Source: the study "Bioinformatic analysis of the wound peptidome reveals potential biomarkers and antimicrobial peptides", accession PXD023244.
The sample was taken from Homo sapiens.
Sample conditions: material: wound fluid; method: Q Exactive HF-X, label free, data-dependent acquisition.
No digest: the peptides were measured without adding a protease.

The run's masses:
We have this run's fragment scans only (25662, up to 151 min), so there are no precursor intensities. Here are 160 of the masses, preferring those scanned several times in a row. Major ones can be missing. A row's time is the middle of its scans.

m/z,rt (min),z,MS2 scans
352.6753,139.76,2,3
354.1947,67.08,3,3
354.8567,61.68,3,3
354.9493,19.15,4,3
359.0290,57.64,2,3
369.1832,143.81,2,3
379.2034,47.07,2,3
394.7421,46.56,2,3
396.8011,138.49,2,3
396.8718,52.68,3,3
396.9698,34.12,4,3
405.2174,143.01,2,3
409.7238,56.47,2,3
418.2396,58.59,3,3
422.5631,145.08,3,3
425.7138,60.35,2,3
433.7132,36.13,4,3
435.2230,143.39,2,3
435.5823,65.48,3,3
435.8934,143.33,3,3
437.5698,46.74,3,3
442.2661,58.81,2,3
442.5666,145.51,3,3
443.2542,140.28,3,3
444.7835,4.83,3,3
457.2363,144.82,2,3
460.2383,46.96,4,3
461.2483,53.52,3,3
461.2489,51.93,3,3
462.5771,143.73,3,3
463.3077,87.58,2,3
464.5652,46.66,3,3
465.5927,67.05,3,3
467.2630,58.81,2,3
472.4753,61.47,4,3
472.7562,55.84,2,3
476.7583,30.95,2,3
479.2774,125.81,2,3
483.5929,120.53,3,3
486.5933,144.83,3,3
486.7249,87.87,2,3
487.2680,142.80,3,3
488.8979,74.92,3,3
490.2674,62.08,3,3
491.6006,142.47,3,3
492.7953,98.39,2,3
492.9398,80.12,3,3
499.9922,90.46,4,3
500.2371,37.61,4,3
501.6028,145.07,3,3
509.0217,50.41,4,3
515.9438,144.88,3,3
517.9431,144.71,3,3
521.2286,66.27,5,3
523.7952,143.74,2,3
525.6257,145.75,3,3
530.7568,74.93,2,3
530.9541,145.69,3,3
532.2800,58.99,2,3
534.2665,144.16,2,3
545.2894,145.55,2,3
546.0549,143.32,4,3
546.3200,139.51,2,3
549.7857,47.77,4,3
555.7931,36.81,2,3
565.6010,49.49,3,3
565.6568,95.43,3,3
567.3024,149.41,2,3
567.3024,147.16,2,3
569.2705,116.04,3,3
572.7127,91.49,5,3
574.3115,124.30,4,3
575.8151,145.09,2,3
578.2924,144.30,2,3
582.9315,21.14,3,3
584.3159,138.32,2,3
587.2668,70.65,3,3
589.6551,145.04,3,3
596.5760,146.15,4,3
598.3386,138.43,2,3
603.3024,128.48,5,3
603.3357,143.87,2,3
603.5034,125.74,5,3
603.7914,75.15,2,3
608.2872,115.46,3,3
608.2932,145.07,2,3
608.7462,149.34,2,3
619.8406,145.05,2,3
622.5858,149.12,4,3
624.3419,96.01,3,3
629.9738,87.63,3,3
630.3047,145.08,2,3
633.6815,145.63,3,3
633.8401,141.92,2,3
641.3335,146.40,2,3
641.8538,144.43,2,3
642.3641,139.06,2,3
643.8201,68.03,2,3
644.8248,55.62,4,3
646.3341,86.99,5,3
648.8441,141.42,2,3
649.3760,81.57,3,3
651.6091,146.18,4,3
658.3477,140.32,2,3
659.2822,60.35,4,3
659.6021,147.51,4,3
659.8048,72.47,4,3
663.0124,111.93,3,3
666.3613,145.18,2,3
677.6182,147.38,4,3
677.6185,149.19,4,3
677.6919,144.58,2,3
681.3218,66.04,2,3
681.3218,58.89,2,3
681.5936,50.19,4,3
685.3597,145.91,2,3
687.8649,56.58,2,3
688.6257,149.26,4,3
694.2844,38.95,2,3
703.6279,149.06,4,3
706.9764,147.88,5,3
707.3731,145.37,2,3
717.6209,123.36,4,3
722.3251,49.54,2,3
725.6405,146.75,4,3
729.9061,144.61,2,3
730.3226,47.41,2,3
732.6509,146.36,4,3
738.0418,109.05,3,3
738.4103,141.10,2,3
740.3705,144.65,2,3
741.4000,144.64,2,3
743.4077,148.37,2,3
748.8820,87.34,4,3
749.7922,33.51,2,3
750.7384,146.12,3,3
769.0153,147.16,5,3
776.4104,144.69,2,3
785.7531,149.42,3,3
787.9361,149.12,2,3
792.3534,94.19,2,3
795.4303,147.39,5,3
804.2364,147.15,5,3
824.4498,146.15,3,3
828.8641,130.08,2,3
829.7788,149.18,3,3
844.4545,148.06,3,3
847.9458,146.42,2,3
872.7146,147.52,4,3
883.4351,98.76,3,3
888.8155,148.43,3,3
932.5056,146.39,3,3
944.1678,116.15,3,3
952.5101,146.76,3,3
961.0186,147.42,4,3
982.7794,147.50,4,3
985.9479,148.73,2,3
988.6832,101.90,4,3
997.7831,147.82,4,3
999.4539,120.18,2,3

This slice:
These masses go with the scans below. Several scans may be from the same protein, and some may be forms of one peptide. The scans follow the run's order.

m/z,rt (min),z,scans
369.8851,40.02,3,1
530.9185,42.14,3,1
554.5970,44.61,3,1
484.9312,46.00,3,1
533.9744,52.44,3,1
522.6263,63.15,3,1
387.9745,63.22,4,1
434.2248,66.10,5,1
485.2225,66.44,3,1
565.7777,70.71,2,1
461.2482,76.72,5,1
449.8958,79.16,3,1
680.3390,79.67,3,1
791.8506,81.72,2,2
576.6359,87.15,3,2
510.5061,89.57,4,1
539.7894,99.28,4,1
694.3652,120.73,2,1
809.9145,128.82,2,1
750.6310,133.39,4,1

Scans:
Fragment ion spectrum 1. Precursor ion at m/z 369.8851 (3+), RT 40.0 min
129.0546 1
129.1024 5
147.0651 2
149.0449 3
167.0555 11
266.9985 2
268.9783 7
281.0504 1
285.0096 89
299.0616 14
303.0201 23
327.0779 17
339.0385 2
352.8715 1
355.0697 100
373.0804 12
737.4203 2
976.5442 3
Interpreted peaks: y(6)+ at 737.4203, b(8)+ at 976.5442
Rank 1: IEKFDKSKL
P(correct): 90%

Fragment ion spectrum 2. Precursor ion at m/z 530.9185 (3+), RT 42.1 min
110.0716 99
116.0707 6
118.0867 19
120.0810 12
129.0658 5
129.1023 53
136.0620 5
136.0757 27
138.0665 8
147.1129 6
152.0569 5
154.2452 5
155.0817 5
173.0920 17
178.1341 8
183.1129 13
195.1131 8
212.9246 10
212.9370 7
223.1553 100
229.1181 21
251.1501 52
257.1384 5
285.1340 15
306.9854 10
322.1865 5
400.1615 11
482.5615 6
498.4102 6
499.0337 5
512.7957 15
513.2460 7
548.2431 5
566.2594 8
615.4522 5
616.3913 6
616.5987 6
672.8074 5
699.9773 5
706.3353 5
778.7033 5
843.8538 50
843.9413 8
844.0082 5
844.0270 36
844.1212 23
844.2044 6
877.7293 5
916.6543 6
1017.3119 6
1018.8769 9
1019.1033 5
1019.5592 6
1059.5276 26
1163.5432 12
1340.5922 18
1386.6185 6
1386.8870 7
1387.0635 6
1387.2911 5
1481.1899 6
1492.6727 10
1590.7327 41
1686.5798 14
Interpreted peaks: Imm-H at 110.0716, y(1)+ at 118.0867, Imm-Y at 136.0757, a(2)+ at 223.1553, y(2)-H2O+ at 229.1181, b(2)+ at 251.1501, b(3)+ at 322.1865, y(8)++ at 513.2460, b(5)-H2O+ at 548.2431, b(5)+ at 566.2594, b(11)++ at 672.8074, y(11)+ at 1340.5922, prec+ at 1590.7327
Rank 1: HIAEDSDRKYEEV
P(correct): 90%

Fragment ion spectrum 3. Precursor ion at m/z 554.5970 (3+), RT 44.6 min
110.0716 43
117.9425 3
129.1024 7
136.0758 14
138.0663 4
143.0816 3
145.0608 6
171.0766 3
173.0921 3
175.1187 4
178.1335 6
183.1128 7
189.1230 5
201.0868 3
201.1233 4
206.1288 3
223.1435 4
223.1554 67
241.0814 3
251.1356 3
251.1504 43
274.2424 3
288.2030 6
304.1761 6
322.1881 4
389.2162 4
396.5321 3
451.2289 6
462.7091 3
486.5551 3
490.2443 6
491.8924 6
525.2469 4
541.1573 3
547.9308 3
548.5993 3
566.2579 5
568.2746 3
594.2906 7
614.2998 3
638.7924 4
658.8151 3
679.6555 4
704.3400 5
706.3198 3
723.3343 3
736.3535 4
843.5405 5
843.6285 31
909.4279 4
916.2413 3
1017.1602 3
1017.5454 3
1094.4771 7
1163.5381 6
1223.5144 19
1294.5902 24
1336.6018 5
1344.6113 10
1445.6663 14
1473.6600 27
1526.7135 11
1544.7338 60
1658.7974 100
Against scan 2, this peptide measures about 71.04 Da heavier. Shared peaks include that scan's b(2)+, b(3)+ and b(5)+. Shifted by that mass: that scan's y(1)+ to 189.1230 (y(2)+ here).
Interpreted peaks: Imm-H at 110.0716, Imm-Y at 136.0758, y(2)+ at 189.1230, a(2)+ at 223.1554, b(2)+ at 251.1504, b(3)-H2O+ at 304.1761, b(3)+ at 322.1881, b(4)+ at 451.2289, b(8)++ at 462.7091, prec-H2O+++ at 548.5993, b(5)+ at 566.2579, y(12)++ at 706.3198, b(11)+ at 1344.6113, a(12)+ at 1445.6663, b(12)+ at 1473.6600
Rank 1: HIAEDSDRKYEEVA
P(correct): 99%

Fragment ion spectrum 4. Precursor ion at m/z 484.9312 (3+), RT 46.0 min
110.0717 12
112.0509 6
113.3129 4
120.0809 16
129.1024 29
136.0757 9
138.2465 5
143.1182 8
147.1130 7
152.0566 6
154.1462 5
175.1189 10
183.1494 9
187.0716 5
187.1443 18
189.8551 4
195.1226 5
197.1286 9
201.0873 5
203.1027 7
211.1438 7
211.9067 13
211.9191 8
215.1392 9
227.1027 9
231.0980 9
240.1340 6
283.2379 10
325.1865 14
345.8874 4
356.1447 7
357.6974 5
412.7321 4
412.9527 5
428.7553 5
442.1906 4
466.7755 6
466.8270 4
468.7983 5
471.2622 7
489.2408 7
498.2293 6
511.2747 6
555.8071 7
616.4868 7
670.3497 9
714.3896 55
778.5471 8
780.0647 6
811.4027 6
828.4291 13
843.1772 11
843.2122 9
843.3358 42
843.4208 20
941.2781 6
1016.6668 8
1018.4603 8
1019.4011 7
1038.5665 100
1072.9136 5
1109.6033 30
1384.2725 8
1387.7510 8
Interpreted peaks: a(2)+ at 187.1443, b(2)-H2O+ at 197.1286, b(2)+ at 215.1392, int PLN at 325.1865, y(6)++ at 357.6974, y(8)++ at 471.2622, y(4)+ at 489.2408, y(9)-NH3++ at 511.2747, y(12)++ at 670.3497, y(6)+ at 714.3896, y(7)-NH3+ at 811.4027, y(7)+ at 828.4291, y(9)+ at 1038.5665, y(10)+ at 1109.6033
Rank 1: LTEAPLNPKANRE
P(correct): 99%

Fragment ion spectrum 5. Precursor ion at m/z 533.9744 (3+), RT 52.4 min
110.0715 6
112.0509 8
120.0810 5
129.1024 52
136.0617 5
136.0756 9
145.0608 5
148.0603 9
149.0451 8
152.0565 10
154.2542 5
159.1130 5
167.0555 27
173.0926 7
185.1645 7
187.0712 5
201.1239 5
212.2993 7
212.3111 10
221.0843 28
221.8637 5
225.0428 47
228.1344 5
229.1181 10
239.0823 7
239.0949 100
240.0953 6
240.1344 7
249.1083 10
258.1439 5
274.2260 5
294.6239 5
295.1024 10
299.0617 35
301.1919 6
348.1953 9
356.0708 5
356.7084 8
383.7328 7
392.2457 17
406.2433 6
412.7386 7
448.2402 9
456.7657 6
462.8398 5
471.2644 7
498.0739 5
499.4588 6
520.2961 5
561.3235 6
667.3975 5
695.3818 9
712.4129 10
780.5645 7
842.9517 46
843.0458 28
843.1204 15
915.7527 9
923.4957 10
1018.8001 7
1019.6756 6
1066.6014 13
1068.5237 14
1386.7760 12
Interpreted peaks: y(1)+ at 148.0603, y(2)+ at 249.1083, b(6)-NH3++ at 348.1953, b(6)++ at 356.7084, b(7)++ at 406.2433, y(4)+ at 448.2402, b(9)++ at 520.2961, y(5)+ at 561.3235, b(12)-H2O++ at 667.3975, b(6)-NH3+ at 695.3818, b(6)+ at 712.4129, b(8)-NH3+ at 923.4957
Rank 1: KIREGQVEVLKATE
P(correct): 90%

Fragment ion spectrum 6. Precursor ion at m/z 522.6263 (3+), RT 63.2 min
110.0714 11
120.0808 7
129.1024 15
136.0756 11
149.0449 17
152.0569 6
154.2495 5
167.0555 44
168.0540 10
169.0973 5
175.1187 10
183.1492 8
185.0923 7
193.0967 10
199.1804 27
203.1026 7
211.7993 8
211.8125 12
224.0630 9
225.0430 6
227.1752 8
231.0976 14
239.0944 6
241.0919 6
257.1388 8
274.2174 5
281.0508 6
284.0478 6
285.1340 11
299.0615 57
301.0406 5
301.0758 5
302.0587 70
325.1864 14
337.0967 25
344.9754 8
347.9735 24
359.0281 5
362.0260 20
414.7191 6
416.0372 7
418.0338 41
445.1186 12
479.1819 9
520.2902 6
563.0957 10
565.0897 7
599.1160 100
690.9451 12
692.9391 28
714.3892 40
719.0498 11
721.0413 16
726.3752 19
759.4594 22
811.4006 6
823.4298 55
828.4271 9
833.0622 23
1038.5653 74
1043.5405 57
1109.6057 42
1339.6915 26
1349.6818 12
Relative to scan 4, the neutral mass is about 113.09 Da heavier. Shared peaks include that scan's y(6)+, y(7)+, y(9)+ and y(10)+.
Interpreted peaks: a(2)+ at 199.1804, b(2)+ at 227.1752, y(7)++ at 414.7191, y(6)+ at 714.3892, y(7)-NH3+ at 811.4006, y(7)+ at 828.4271, y(9)+ at 1038.5653, y(10)+ at 1109.6057, y(12)+ at 1339.6915
Rank 1: LLTEAPLNPKANRE
P(correct): 90%

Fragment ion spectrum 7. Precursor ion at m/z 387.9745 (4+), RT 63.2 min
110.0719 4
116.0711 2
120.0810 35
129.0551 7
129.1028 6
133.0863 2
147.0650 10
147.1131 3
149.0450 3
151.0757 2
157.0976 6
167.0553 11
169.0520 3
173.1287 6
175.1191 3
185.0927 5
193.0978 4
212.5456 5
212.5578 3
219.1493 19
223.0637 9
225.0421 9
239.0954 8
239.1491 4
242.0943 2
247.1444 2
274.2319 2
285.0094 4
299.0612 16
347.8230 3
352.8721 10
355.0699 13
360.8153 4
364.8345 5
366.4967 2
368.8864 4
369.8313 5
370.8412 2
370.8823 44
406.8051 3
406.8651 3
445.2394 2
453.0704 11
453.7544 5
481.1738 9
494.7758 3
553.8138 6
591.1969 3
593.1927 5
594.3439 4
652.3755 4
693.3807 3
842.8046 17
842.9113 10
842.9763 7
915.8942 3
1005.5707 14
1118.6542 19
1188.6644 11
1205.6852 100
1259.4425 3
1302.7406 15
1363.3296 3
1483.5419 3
Interpreted peaks: Imm-H at 110.0719, Imm-F at 120.0810, y(2)-H2O+ at 157.0976, int PS at 185.0927, a(2)+ at 219.1493, b(2)+ at 247.1444, y(8)-NH3++ at 445.2394, y(8)++ at 453.7544, y(9)-NH3++ at 494.7758, y(11)-H2O++ at 594.3439, y(6)+ at 693.3807, y(9)+ at 1005.5707, y(10)+ at 1118.6542, y(11)-NH3+ at 1188.6644, y(11)+ at 1205.6852, y(12)+ at 1302.7406
Rank 1: VFPSIVGRPRHQGV
P(correct): 90%

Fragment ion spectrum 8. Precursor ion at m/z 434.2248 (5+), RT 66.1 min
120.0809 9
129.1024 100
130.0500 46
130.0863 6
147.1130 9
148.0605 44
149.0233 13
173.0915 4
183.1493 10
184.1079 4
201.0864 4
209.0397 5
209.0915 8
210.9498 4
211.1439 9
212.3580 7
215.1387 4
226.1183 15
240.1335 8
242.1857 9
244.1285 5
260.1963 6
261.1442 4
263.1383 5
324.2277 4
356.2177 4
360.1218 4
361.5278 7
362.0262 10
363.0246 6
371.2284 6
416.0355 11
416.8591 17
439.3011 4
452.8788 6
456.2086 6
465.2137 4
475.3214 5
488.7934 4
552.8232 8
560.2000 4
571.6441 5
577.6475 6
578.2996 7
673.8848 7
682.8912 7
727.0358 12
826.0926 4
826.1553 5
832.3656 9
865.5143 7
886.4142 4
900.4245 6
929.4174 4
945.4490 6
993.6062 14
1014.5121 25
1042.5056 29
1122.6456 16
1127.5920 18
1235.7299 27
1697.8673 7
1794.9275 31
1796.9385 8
Interpreted peaks: Imm-F at 120.0809, y(1)-H2O+ at 129.1024, b(1)+ at 130.0500, y(1)-NH3+ at 130.0863, y(1)+ at 147.1130, y(2)-H2O+ at 242.1857, y(2)+ at 260.1963, int PDM(ox) at 360.1218, int IEK at 371.2284, int DKPD at 456.2086, y(4)+ at 475.3214, y(8)-NH3++ at 488.7934, y(9)-H2O++ at 552.8232, int PDM(ox)AE at 560.2000, y(11)-H2O++ at 673.8848, y(11)++ at 682.8912, y(7)+ at 865.5143, b(16)-H2O++ at 945.4490, y(8)+ at 993.6062, y(9)+ at 1122.6456, y(10)+ at 1235.7299, y(14)+ at 1697.8673, y(15)+ at 1794.9275
Rank 1: (ac)-SDKPDM(ox)AEIEKFDKSKLK
P(correct): 98%

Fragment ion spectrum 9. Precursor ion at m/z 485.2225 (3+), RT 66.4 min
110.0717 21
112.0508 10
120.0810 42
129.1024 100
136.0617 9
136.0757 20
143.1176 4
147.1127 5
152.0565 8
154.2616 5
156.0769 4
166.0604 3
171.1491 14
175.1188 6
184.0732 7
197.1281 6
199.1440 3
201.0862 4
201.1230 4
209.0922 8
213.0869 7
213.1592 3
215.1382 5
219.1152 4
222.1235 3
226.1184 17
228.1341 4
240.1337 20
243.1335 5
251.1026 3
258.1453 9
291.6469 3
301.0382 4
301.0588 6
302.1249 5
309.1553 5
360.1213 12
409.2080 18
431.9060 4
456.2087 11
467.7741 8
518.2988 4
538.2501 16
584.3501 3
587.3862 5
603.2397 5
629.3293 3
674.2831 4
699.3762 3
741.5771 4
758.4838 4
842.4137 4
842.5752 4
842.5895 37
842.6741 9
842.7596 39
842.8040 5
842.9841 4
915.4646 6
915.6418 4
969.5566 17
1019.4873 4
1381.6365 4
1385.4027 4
Interpreted peaks: Imm-F at 120.0810, b(2)-H2O+ at 226.1184, b(5)++ at 302.1249, y(3)+ at 409.2080, b(4)+ at 456.2087, y(4)+ at 538.2501, b(5)+ at 603.2397, b(6)+ at 674.2831
Rank 1: DKPDM(ox)AEIEKFD
P(correct): 90%

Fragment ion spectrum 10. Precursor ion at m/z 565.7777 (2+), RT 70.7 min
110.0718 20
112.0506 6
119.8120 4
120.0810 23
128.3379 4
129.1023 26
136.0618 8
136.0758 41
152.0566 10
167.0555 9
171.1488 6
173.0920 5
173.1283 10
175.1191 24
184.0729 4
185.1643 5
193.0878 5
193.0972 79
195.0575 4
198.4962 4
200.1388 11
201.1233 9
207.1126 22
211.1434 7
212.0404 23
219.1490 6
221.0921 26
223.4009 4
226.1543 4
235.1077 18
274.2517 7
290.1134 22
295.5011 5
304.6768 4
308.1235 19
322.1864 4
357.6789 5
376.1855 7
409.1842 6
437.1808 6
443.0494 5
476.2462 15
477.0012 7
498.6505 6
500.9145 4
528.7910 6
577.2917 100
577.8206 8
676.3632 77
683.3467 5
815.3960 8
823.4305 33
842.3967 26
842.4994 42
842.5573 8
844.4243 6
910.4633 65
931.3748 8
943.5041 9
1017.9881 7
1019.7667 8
Interpreted peaks: Imm-F at 120.0810, Imm-Y at 136.0758, int TA at 173.0920, int VT-CO at 173.1283, y(1)+ at 175.1191, a(2)+ at 193.0972, int VT at 201.1233, int SF-CO at 207.1126, b(2)+ at 221.0921, int SF at 235.1077, b(3)-H2O+ at 290.1134, b(3)+ at 308.1235, b(4)-H2O+ at 437.1808, y(4)+ at 476.2462, y(5)+ at 577.2917, y(6)+ at 676.3632, y(7)+ at 823.4305, y(8)+ at 910.4633
Rank 1: GYSFVTTAER
P(correct): 98%

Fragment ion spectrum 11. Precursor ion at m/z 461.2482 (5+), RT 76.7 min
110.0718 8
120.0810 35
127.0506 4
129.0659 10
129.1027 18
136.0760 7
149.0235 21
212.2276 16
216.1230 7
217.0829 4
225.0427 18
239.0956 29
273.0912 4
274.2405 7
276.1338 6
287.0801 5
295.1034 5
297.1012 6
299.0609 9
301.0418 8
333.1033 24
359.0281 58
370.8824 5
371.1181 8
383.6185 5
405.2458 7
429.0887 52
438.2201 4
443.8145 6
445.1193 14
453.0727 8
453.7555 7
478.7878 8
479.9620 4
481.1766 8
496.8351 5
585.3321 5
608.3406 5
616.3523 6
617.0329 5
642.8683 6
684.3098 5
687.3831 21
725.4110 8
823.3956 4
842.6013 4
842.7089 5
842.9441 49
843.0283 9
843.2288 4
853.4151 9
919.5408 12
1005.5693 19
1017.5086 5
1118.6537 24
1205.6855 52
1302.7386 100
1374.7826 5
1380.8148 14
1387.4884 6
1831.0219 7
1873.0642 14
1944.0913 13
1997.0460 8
Relative to scan 7, the neutral mass is about 753.34 Da heavier. The peaks in common include that scan's y(8)++, y(9)+, y(10)+, y(11)+ and y(12)+.
Interpreted peaks: Imm-H at 110.0718, Imm-F at 120.0810, b(2)+ at 129.0659, y(8)++ at 453.7555, y(12)-H2O++ at 642.8683, y(13)++ at 725.4110, b(9)+ at 853.4151, y(9)+ at 1005.5693, y(10)+ at 1118.6537, y(11)+ at 1205.6855, y(12)+ at 1302.7386, y(17)+ at 1873.0642, y(18)+ at 1944.0913
Rank 1: AGDDAPRAVFPSIVGRPRHQGV
P(correct): 90%

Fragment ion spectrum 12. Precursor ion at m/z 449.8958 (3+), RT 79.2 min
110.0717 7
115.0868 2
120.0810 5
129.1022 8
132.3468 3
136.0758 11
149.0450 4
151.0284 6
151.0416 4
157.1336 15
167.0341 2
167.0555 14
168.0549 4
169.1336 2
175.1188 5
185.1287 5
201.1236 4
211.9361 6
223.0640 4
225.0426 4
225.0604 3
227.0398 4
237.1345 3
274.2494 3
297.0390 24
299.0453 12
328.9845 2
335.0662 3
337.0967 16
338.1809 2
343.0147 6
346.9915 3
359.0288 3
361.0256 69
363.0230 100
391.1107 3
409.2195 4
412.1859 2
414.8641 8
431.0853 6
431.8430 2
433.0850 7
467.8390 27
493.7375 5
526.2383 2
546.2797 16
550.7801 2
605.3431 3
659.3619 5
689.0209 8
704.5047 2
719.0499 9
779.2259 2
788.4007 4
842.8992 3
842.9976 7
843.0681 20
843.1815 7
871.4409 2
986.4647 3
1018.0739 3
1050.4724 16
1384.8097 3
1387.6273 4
Interpreted peaks: Imm-H at 110.0717, Imm-Y at 136.0758, a(2)+ at 157.1336, y(1)+ at 175.1188, b(2)+ at 185.1287, y(2)+ at 338.1809, y(3)+ at 409.2195, y(4)+ at 546.2797, y(5)+ at 659.3619, y(6)+ at 788.4007, y(7)-CH4SO+ at 871.4409, y(8)-CH4SO+ at 986.4647, y(8)+ at 1050.4724
Rank 1: LALDM(ox)EIHAYR
P(correct): 99%

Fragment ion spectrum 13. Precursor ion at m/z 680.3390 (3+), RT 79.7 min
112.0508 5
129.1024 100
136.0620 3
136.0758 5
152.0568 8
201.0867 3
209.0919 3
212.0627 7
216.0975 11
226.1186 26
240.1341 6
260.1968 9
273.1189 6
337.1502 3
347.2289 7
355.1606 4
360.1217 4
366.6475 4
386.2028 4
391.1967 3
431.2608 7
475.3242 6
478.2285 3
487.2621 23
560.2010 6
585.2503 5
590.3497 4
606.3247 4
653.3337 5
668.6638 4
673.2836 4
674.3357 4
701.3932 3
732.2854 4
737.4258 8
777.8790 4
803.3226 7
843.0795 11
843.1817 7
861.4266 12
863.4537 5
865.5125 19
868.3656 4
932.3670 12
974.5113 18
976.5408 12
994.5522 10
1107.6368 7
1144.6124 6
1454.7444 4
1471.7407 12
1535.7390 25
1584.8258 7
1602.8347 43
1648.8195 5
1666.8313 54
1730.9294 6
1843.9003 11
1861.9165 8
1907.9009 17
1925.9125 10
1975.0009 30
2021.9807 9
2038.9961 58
Compared with scan 8, the neutral mass is about 128.09 Da lighter. Moved by the same mass: scan 8's y(4)+ to 347.2289 (y(3)+ here), y(7)+ to 737.4258 (y(6)+ here), y(8)+ to 865.5125 (y(7)+ here), y(9)+ to 994.5522 (y(8)+ here), y(10)+ to 1107.6368 (y(9)+ here).
Interpreted peaks: y(2)+ at 260.1968, y(3)+ at 347.2289, b(3)-H2O+ at 355.1606, int PDM(ox) at 360.1217, b(6)++ at 366.6475, int KFD at 391.1967, y(4)+ at 475.3242, int FDKS at 478.2285, int PDM(ox)AE at 560.2010, b(5)+ at 585.2503, y(5)+ at 590.3497, int PDM(ox)AEI at 673.2836, prec-H2O+++ at 674.3357, b(6)+ at 732.2854, y(6)+ at 737.4258, b(7)+ at 803.3226, y(7)+ at 865.5125, b(8)-CH4SO+ at 868.3656, b(8)+ at 932.3670, y(8)-H2O+ at 976.5408, y(8)+ at 994.5522, y(9)+ at 1107.6368, y(12)+ at 1454.7444, y(14)-CH4SO+ at 1602.8347, y(14)-H2O+ at 1648.8195, y(14)+ at 1666.8313, y(15)-CH4SO+ at 1730.9294, b(16)-CH4SO+ at 1843.9003, b(16)+ at 1907.9009, prec+ at 2038.9961
Rank 1: (ac)-SDKPDM(ox)AEIEKFDKSKL
P(correct): 99%

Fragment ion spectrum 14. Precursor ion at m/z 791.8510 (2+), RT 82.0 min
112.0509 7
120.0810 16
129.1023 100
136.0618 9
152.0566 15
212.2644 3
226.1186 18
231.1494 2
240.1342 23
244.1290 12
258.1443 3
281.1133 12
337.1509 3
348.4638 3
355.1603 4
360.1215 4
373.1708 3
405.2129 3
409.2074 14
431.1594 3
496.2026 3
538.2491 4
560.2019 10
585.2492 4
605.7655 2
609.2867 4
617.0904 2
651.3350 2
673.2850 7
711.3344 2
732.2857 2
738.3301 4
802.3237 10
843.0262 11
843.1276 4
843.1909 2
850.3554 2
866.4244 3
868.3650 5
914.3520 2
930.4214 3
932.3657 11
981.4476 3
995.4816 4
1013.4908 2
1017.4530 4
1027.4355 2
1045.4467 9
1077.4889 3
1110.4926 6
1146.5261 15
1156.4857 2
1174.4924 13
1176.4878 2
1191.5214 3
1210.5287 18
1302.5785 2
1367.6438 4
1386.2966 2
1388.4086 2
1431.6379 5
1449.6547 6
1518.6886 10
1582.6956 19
Against scan 13, this peptide measures about 456.31 Da lighter. The peaks in common include scan 13's b(5)+, b(6)+ and b(8)+. Moved by the same mass: scan 13's y(6)+ to 281.1133 (y(2)+ here), y(7)+ to 409.2074 (y(3)+ here), y(8)+ to 538.2491 (y(4)+ here), y(9)+ to 651.3350 (y(5)+ here), y(14)+ to 1210.5287 (y(10)+ here).
Interpreted peaks: Imm-F at 120.0810, y(2)+ at 281.1133, b(3)-H2O+ at 355.1603, int PDM(ox) at 360.1215, b(3)+ at 373.1708, int EKF at 405.2129, y(3)+ at 409.2074, int PDM(ox)A at 431.1594, y(4)+ at 538.2491, int PDM(ox)AE at 560.2019, b(5)+ at 585.2492, y(10)++ at 605.7655, y(5)+ at 651.3350, int PDM(ox)AEI at 673.2850, b(6)+ at 732.2857, b(8)-CH4SO+ at 868.3650, b(8)-H2O+ at 914.3520, b(8)+ at 932.3657, b(9)-CH4SO+ at 981.4476, a(9)+ at 1017.4530, b(9)-H2O+ at 1027.4355, b(9)+ at 1045.4467, b(10)-CH4SO+ at 1110.4926, y(10)-CH4SO+ at 1146.5261, b(10)-H2O+ at 1156.4857, b(10)+ at 1174.4924, y(10)+ at 1210.5287, b(11)+ at 1302.5785, b(12)-H2O+ at 1431.6379, b(12)+ at 1449.6547, prec+ at 1582.6956
Rank 1: (ac)-SDKPDM(ox)AEIEKFD
P(correct): 95%

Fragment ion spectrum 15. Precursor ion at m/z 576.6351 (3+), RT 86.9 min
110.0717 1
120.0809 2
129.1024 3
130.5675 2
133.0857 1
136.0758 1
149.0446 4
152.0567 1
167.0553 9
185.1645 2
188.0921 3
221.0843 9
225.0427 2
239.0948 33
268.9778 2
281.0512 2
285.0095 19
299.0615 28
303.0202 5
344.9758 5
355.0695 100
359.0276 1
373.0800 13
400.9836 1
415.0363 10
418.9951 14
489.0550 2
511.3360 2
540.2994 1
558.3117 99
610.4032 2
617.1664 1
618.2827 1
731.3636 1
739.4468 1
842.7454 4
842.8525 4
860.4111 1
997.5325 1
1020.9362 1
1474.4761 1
Interpreted peaks: b(4)+ at 511.3360, b(5)+ at 610.4032, y(5)+ at 618.2827, y(6)+ at 731.3636, b(6)+ at 739.4468, y(7)+ at 860.4111, b(8)+ at 997.5325
Rank 1: RIQLVEEELDRAQE
P(correct): 90%

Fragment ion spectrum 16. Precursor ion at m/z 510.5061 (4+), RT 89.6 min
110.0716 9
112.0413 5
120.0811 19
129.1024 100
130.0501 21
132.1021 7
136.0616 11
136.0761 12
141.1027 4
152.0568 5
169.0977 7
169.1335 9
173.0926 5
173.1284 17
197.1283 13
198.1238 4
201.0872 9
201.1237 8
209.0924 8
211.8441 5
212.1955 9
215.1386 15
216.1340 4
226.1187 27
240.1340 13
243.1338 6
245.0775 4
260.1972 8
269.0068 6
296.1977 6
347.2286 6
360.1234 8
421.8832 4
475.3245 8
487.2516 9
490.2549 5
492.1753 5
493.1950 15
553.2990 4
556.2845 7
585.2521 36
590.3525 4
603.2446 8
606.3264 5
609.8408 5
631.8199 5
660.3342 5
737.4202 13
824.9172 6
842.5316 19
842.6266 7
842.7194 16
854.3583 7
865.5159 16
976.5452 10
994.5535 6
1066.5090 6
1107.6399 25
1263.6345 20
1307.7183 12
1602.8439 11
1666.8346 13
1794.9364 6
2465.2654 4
Same neutral mass as scan 13, in a different charge state, but 10 min later. The peaks in common include scan 13's y(3)+, y(4)+, y(5)+, y(6)+, y(7)+, y(8)+, y(9)+ and y(14)+.
Interpreted peaks: Imm-F at 120.0811, b(1)+ at 130.0501, y(1)+ at 132.1021, b(2)+ at 245.0775, y(2)+ at 260.1972, y(3)+ at 347.2286, int PDM(ox) at 360.1234, y(4)+ at 475.3245, y(14)+++ at 556.2845, b(5)+ at 585.2521, y(5)+ at 590.3525, y(10)-H2O++ at 609.8408, y(6)+ at 737.4202, y(14)-H2O++ at 824.9172, y(7)+ at 865.5159, y(8)-H2O+ at 976.5452, y(8)+ at 994.5535, y(9)+ at 1107.6399, y(11)+ at 1307.7183, y(14)-CH4SO+ at 1602.8439, y(14)+ at 1666.8346, y(15)+ at 1794.9364
Rank 1: (ac)-SDKPDM(ox)AEIEKFDKSKL
P(correct): 99%

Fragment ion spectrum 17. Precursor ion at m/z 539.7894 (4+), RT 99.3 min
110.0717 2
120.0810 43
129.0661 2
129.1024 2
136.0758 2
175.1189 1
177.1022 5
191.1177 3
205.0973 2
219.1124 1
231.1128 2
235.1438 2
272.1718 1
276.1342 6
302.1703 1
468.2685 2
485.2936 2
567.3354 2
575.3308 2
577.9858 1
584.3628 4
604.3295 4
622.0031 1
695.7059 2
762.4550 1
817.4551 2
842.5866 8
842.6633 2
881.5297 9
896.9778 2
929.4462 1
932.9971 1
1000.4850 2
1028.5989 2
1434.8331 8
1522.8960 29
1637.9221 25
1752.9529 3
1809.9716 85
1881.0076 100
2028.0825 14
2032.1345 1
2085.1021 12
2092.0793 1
Interpreted peaks: Imm-F at 120.0810, b(2)+ at 129.0661, y(1)+ at 175.1189, int GF-CO at 177.1022, int FA-CO at 191.1177, int GF at 205.0973, int FA at 219.1124, y(2)+ at 272.1718, b(3)+ at 276.1342, y(4)-NH3+ at 468.2685, y(4)+ at 485.2936, y(5)-NH3+ at 567.3354, y(5)+ at 584.3628, y(20)+++ at 695.7059, y(8)+ at 881.5297, y(17)-NH3++ at 896.9778, y(9)+ at 1028.5989, y(13)-NH3+ at 1434.8331, y(14)+ at 1522.8960, y(15)+ at 1637.9221, y(16)+ at 1752.9529, y(17)+ at 1809.9716, y(18)+ at 1881.0076, y(19)+ at 2028.0825, y(20)+ at 2085.1021
Rank 1: AGFAGDDAPRAVFPSIVGRPR
P(correct): 99%

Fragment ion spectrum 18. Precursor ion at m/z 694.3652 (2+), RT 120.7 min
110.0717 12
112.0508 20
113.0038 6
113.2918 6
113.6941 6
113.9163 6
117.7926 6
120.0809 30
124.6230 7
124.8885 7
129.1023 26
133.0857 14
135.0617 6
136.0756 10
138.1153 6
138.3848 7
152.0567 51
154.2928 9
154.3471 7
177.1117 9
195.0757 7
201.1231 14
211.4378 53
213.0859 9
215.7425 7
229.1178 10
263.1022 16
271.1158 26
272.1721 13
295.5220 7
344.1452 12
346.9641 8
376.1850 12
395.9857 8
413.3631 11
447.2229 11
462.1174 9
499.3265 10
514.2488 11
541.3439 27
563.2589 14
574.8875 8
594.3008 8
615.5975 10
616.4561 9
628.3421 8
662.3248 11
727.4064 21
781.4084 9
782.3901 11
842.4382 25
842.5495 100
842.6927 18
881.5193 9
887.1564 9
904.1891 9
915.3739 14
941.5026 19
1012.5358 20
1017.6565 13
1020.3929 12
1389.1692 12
Interpreted peaks: Imm-F at 120.0809, b(2)+ at 263.1022, b(3)+ at 376.1850, b(4)+ at 447.2229, y(5)+ at 541.3439, y(7)+ at 727.4064, y(8)+ at 842.4382, y(9)+ at 941.5026, y(10)+ at 1012.5358
Rank 1: FDIAVDGEPLGRV
P(correct): 99%

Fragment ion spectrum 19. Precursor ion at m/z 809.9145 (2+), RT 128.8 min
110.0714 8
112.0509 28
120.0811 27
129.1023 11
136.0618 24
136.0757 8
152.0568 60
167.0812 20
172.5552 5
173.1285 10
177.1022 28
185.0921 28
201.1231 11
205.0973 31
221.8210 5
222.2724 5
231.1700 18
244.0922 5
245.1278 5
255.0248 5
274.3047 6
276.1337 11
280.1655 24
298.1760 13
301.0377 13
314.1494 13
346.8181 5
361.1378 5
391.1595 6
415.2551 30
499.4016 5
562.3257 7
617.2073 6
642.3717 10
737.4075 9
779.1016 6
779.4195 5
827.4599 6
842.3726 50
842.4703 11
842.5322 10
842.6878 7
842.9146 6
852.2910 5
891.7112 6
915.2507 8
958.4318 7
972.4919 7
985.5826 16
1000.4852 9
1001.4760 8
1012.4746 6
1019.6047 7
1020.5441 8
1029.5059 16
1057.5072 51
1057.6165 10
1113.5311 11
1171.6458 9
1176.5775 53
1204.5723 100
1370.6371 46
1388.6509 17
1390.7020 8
Interpreted peaks: Imm-F at 120.0811, a(2)+ at 177.1022, b(2)+ at 205.0973, y(2)+ at 231.1700, int AGD at 244.0922, b(3)+ at 276.1337, int PSI-H2O at 280.1655, int PSI at 298.1760, int FAGD at 391.1595, y(4)+ at 415.2551, y(5)+ at 562.3257, b(10)+ at 958.4318, y(9)+ at 985.5826, a(11)+ at 1029.5059, b(11)+ at 1057.5072, y(11)+ at 1171.6458, a(12)+ at 1176.5775, b(12)+ at 1204.5723, b(14)-H2O+ at 1370.6371, b(14)+ at 1388.6509
Rank 1: GFAGDDAPRAVFPSIV
P(correct): 99%

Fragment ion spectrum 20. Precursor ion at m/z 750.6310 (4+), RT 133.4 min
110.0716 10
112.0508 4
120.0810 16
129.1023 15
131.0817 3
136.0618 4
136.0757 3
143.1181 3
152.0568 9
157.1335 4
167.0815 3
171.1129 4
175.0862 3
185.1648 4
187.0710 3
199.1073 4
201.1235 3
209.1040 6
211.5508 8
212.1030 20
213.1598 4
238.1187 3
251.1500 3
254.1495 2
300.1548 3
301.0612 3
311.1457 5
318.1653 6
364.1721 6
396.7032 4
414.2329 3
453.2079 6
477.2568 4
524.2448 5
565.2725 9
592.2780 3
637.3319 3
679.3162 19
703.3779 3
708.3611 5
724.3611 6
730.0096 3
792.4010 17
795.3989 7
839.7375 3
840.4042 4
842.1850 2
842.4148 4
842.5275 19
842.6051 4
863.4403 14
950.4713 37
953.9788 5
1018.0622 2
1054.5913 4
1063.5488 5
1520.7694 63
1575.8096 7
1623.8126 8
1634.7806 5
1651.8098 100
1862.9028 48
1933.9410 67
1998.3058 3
Interpreted peaks: -
Rank 1: not identified

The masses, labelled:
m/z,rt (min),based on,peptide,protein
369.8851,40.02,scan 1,IEKFDKSKL,TMSB4X (or a close relative)
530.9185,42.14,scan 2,HIAEDSDRKYEEV,TPM2
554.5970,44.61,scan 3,HIAEDSDRKYEEVA,TPM2
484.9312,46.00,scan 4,LTEAPLNPKANRE,ACTA2 (or a close relative)
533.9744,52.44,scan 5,KIREGQVEVLKATE,CAVIN1
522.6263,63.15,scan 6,LLTEAPLNPKANRE,ACTA2 (or a close relative)
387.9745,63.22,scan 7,VFPSIVGRPRHQGV,ACTA2 (or a close relative)
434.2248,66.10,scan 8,(ac)-SDKPDM(ox)AEIEKFDKSKLK,TMSB4X
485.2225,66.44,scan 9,DKPDM(ox)AEIEKFD,TMSB4X
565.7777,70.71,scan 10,GYSFVTTAER,ACTA2 (or a close relative)
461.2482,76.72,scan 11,AGDDAPRAVFPSIVGRPRHQGV,ACTA2 (or a close relative)
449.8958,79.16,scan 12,LALDM(ox)EIHAYR,LMNA
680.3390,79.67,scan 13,(ac)-SDKPDM(ox)AEIEKFDKSKL,TMSB4X
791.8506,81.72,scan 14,(ac)-SDKPDM(ox)AEIEKFD,TMSB4X
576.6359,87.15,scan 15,RIQLVEEELDRAQE,TPM2 (or a close relative)
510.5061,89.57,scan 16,(ac)-SDKPDM(ox)AEIEKFDKSKL,TMSB4X
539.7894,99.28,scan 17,AGFAGDDAPRAVFPSIVGRPR,ACTA2 (or a close relative)
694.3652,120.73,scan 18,FDIAVDGEPLGRV,PPIA
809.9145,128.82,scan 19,GFAGDDAPRAVFPSIV,ACTA2 (or a close relative)
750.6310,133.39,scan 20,unknown,-

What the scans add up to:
- Scans 1, 8, 9, 13, 14 and 16: 5 peptides of Thymosin beta-4 (TMSB4X, P62328). These scans cover residues 2-19 of its 44 residues. 1 of the peptides could also come from a close relative.
- Scans 2, 3 and 15: 3 peptides of Tropomyosin beta chain (TPM2, P07951). These scans cover residues 91-104 and 153-166 of its 284 residues. 1 of the peptides could also come from a close relative.
- Scans 4, 6, 7, 10, 11, 17 and 19: 7 peptides of Actin, aortic smooth muscle (ACTA2, P62736). These scans cover residues 21-45, 106-119 and 199-208 of its 377 residues. Each could also come from a close relative.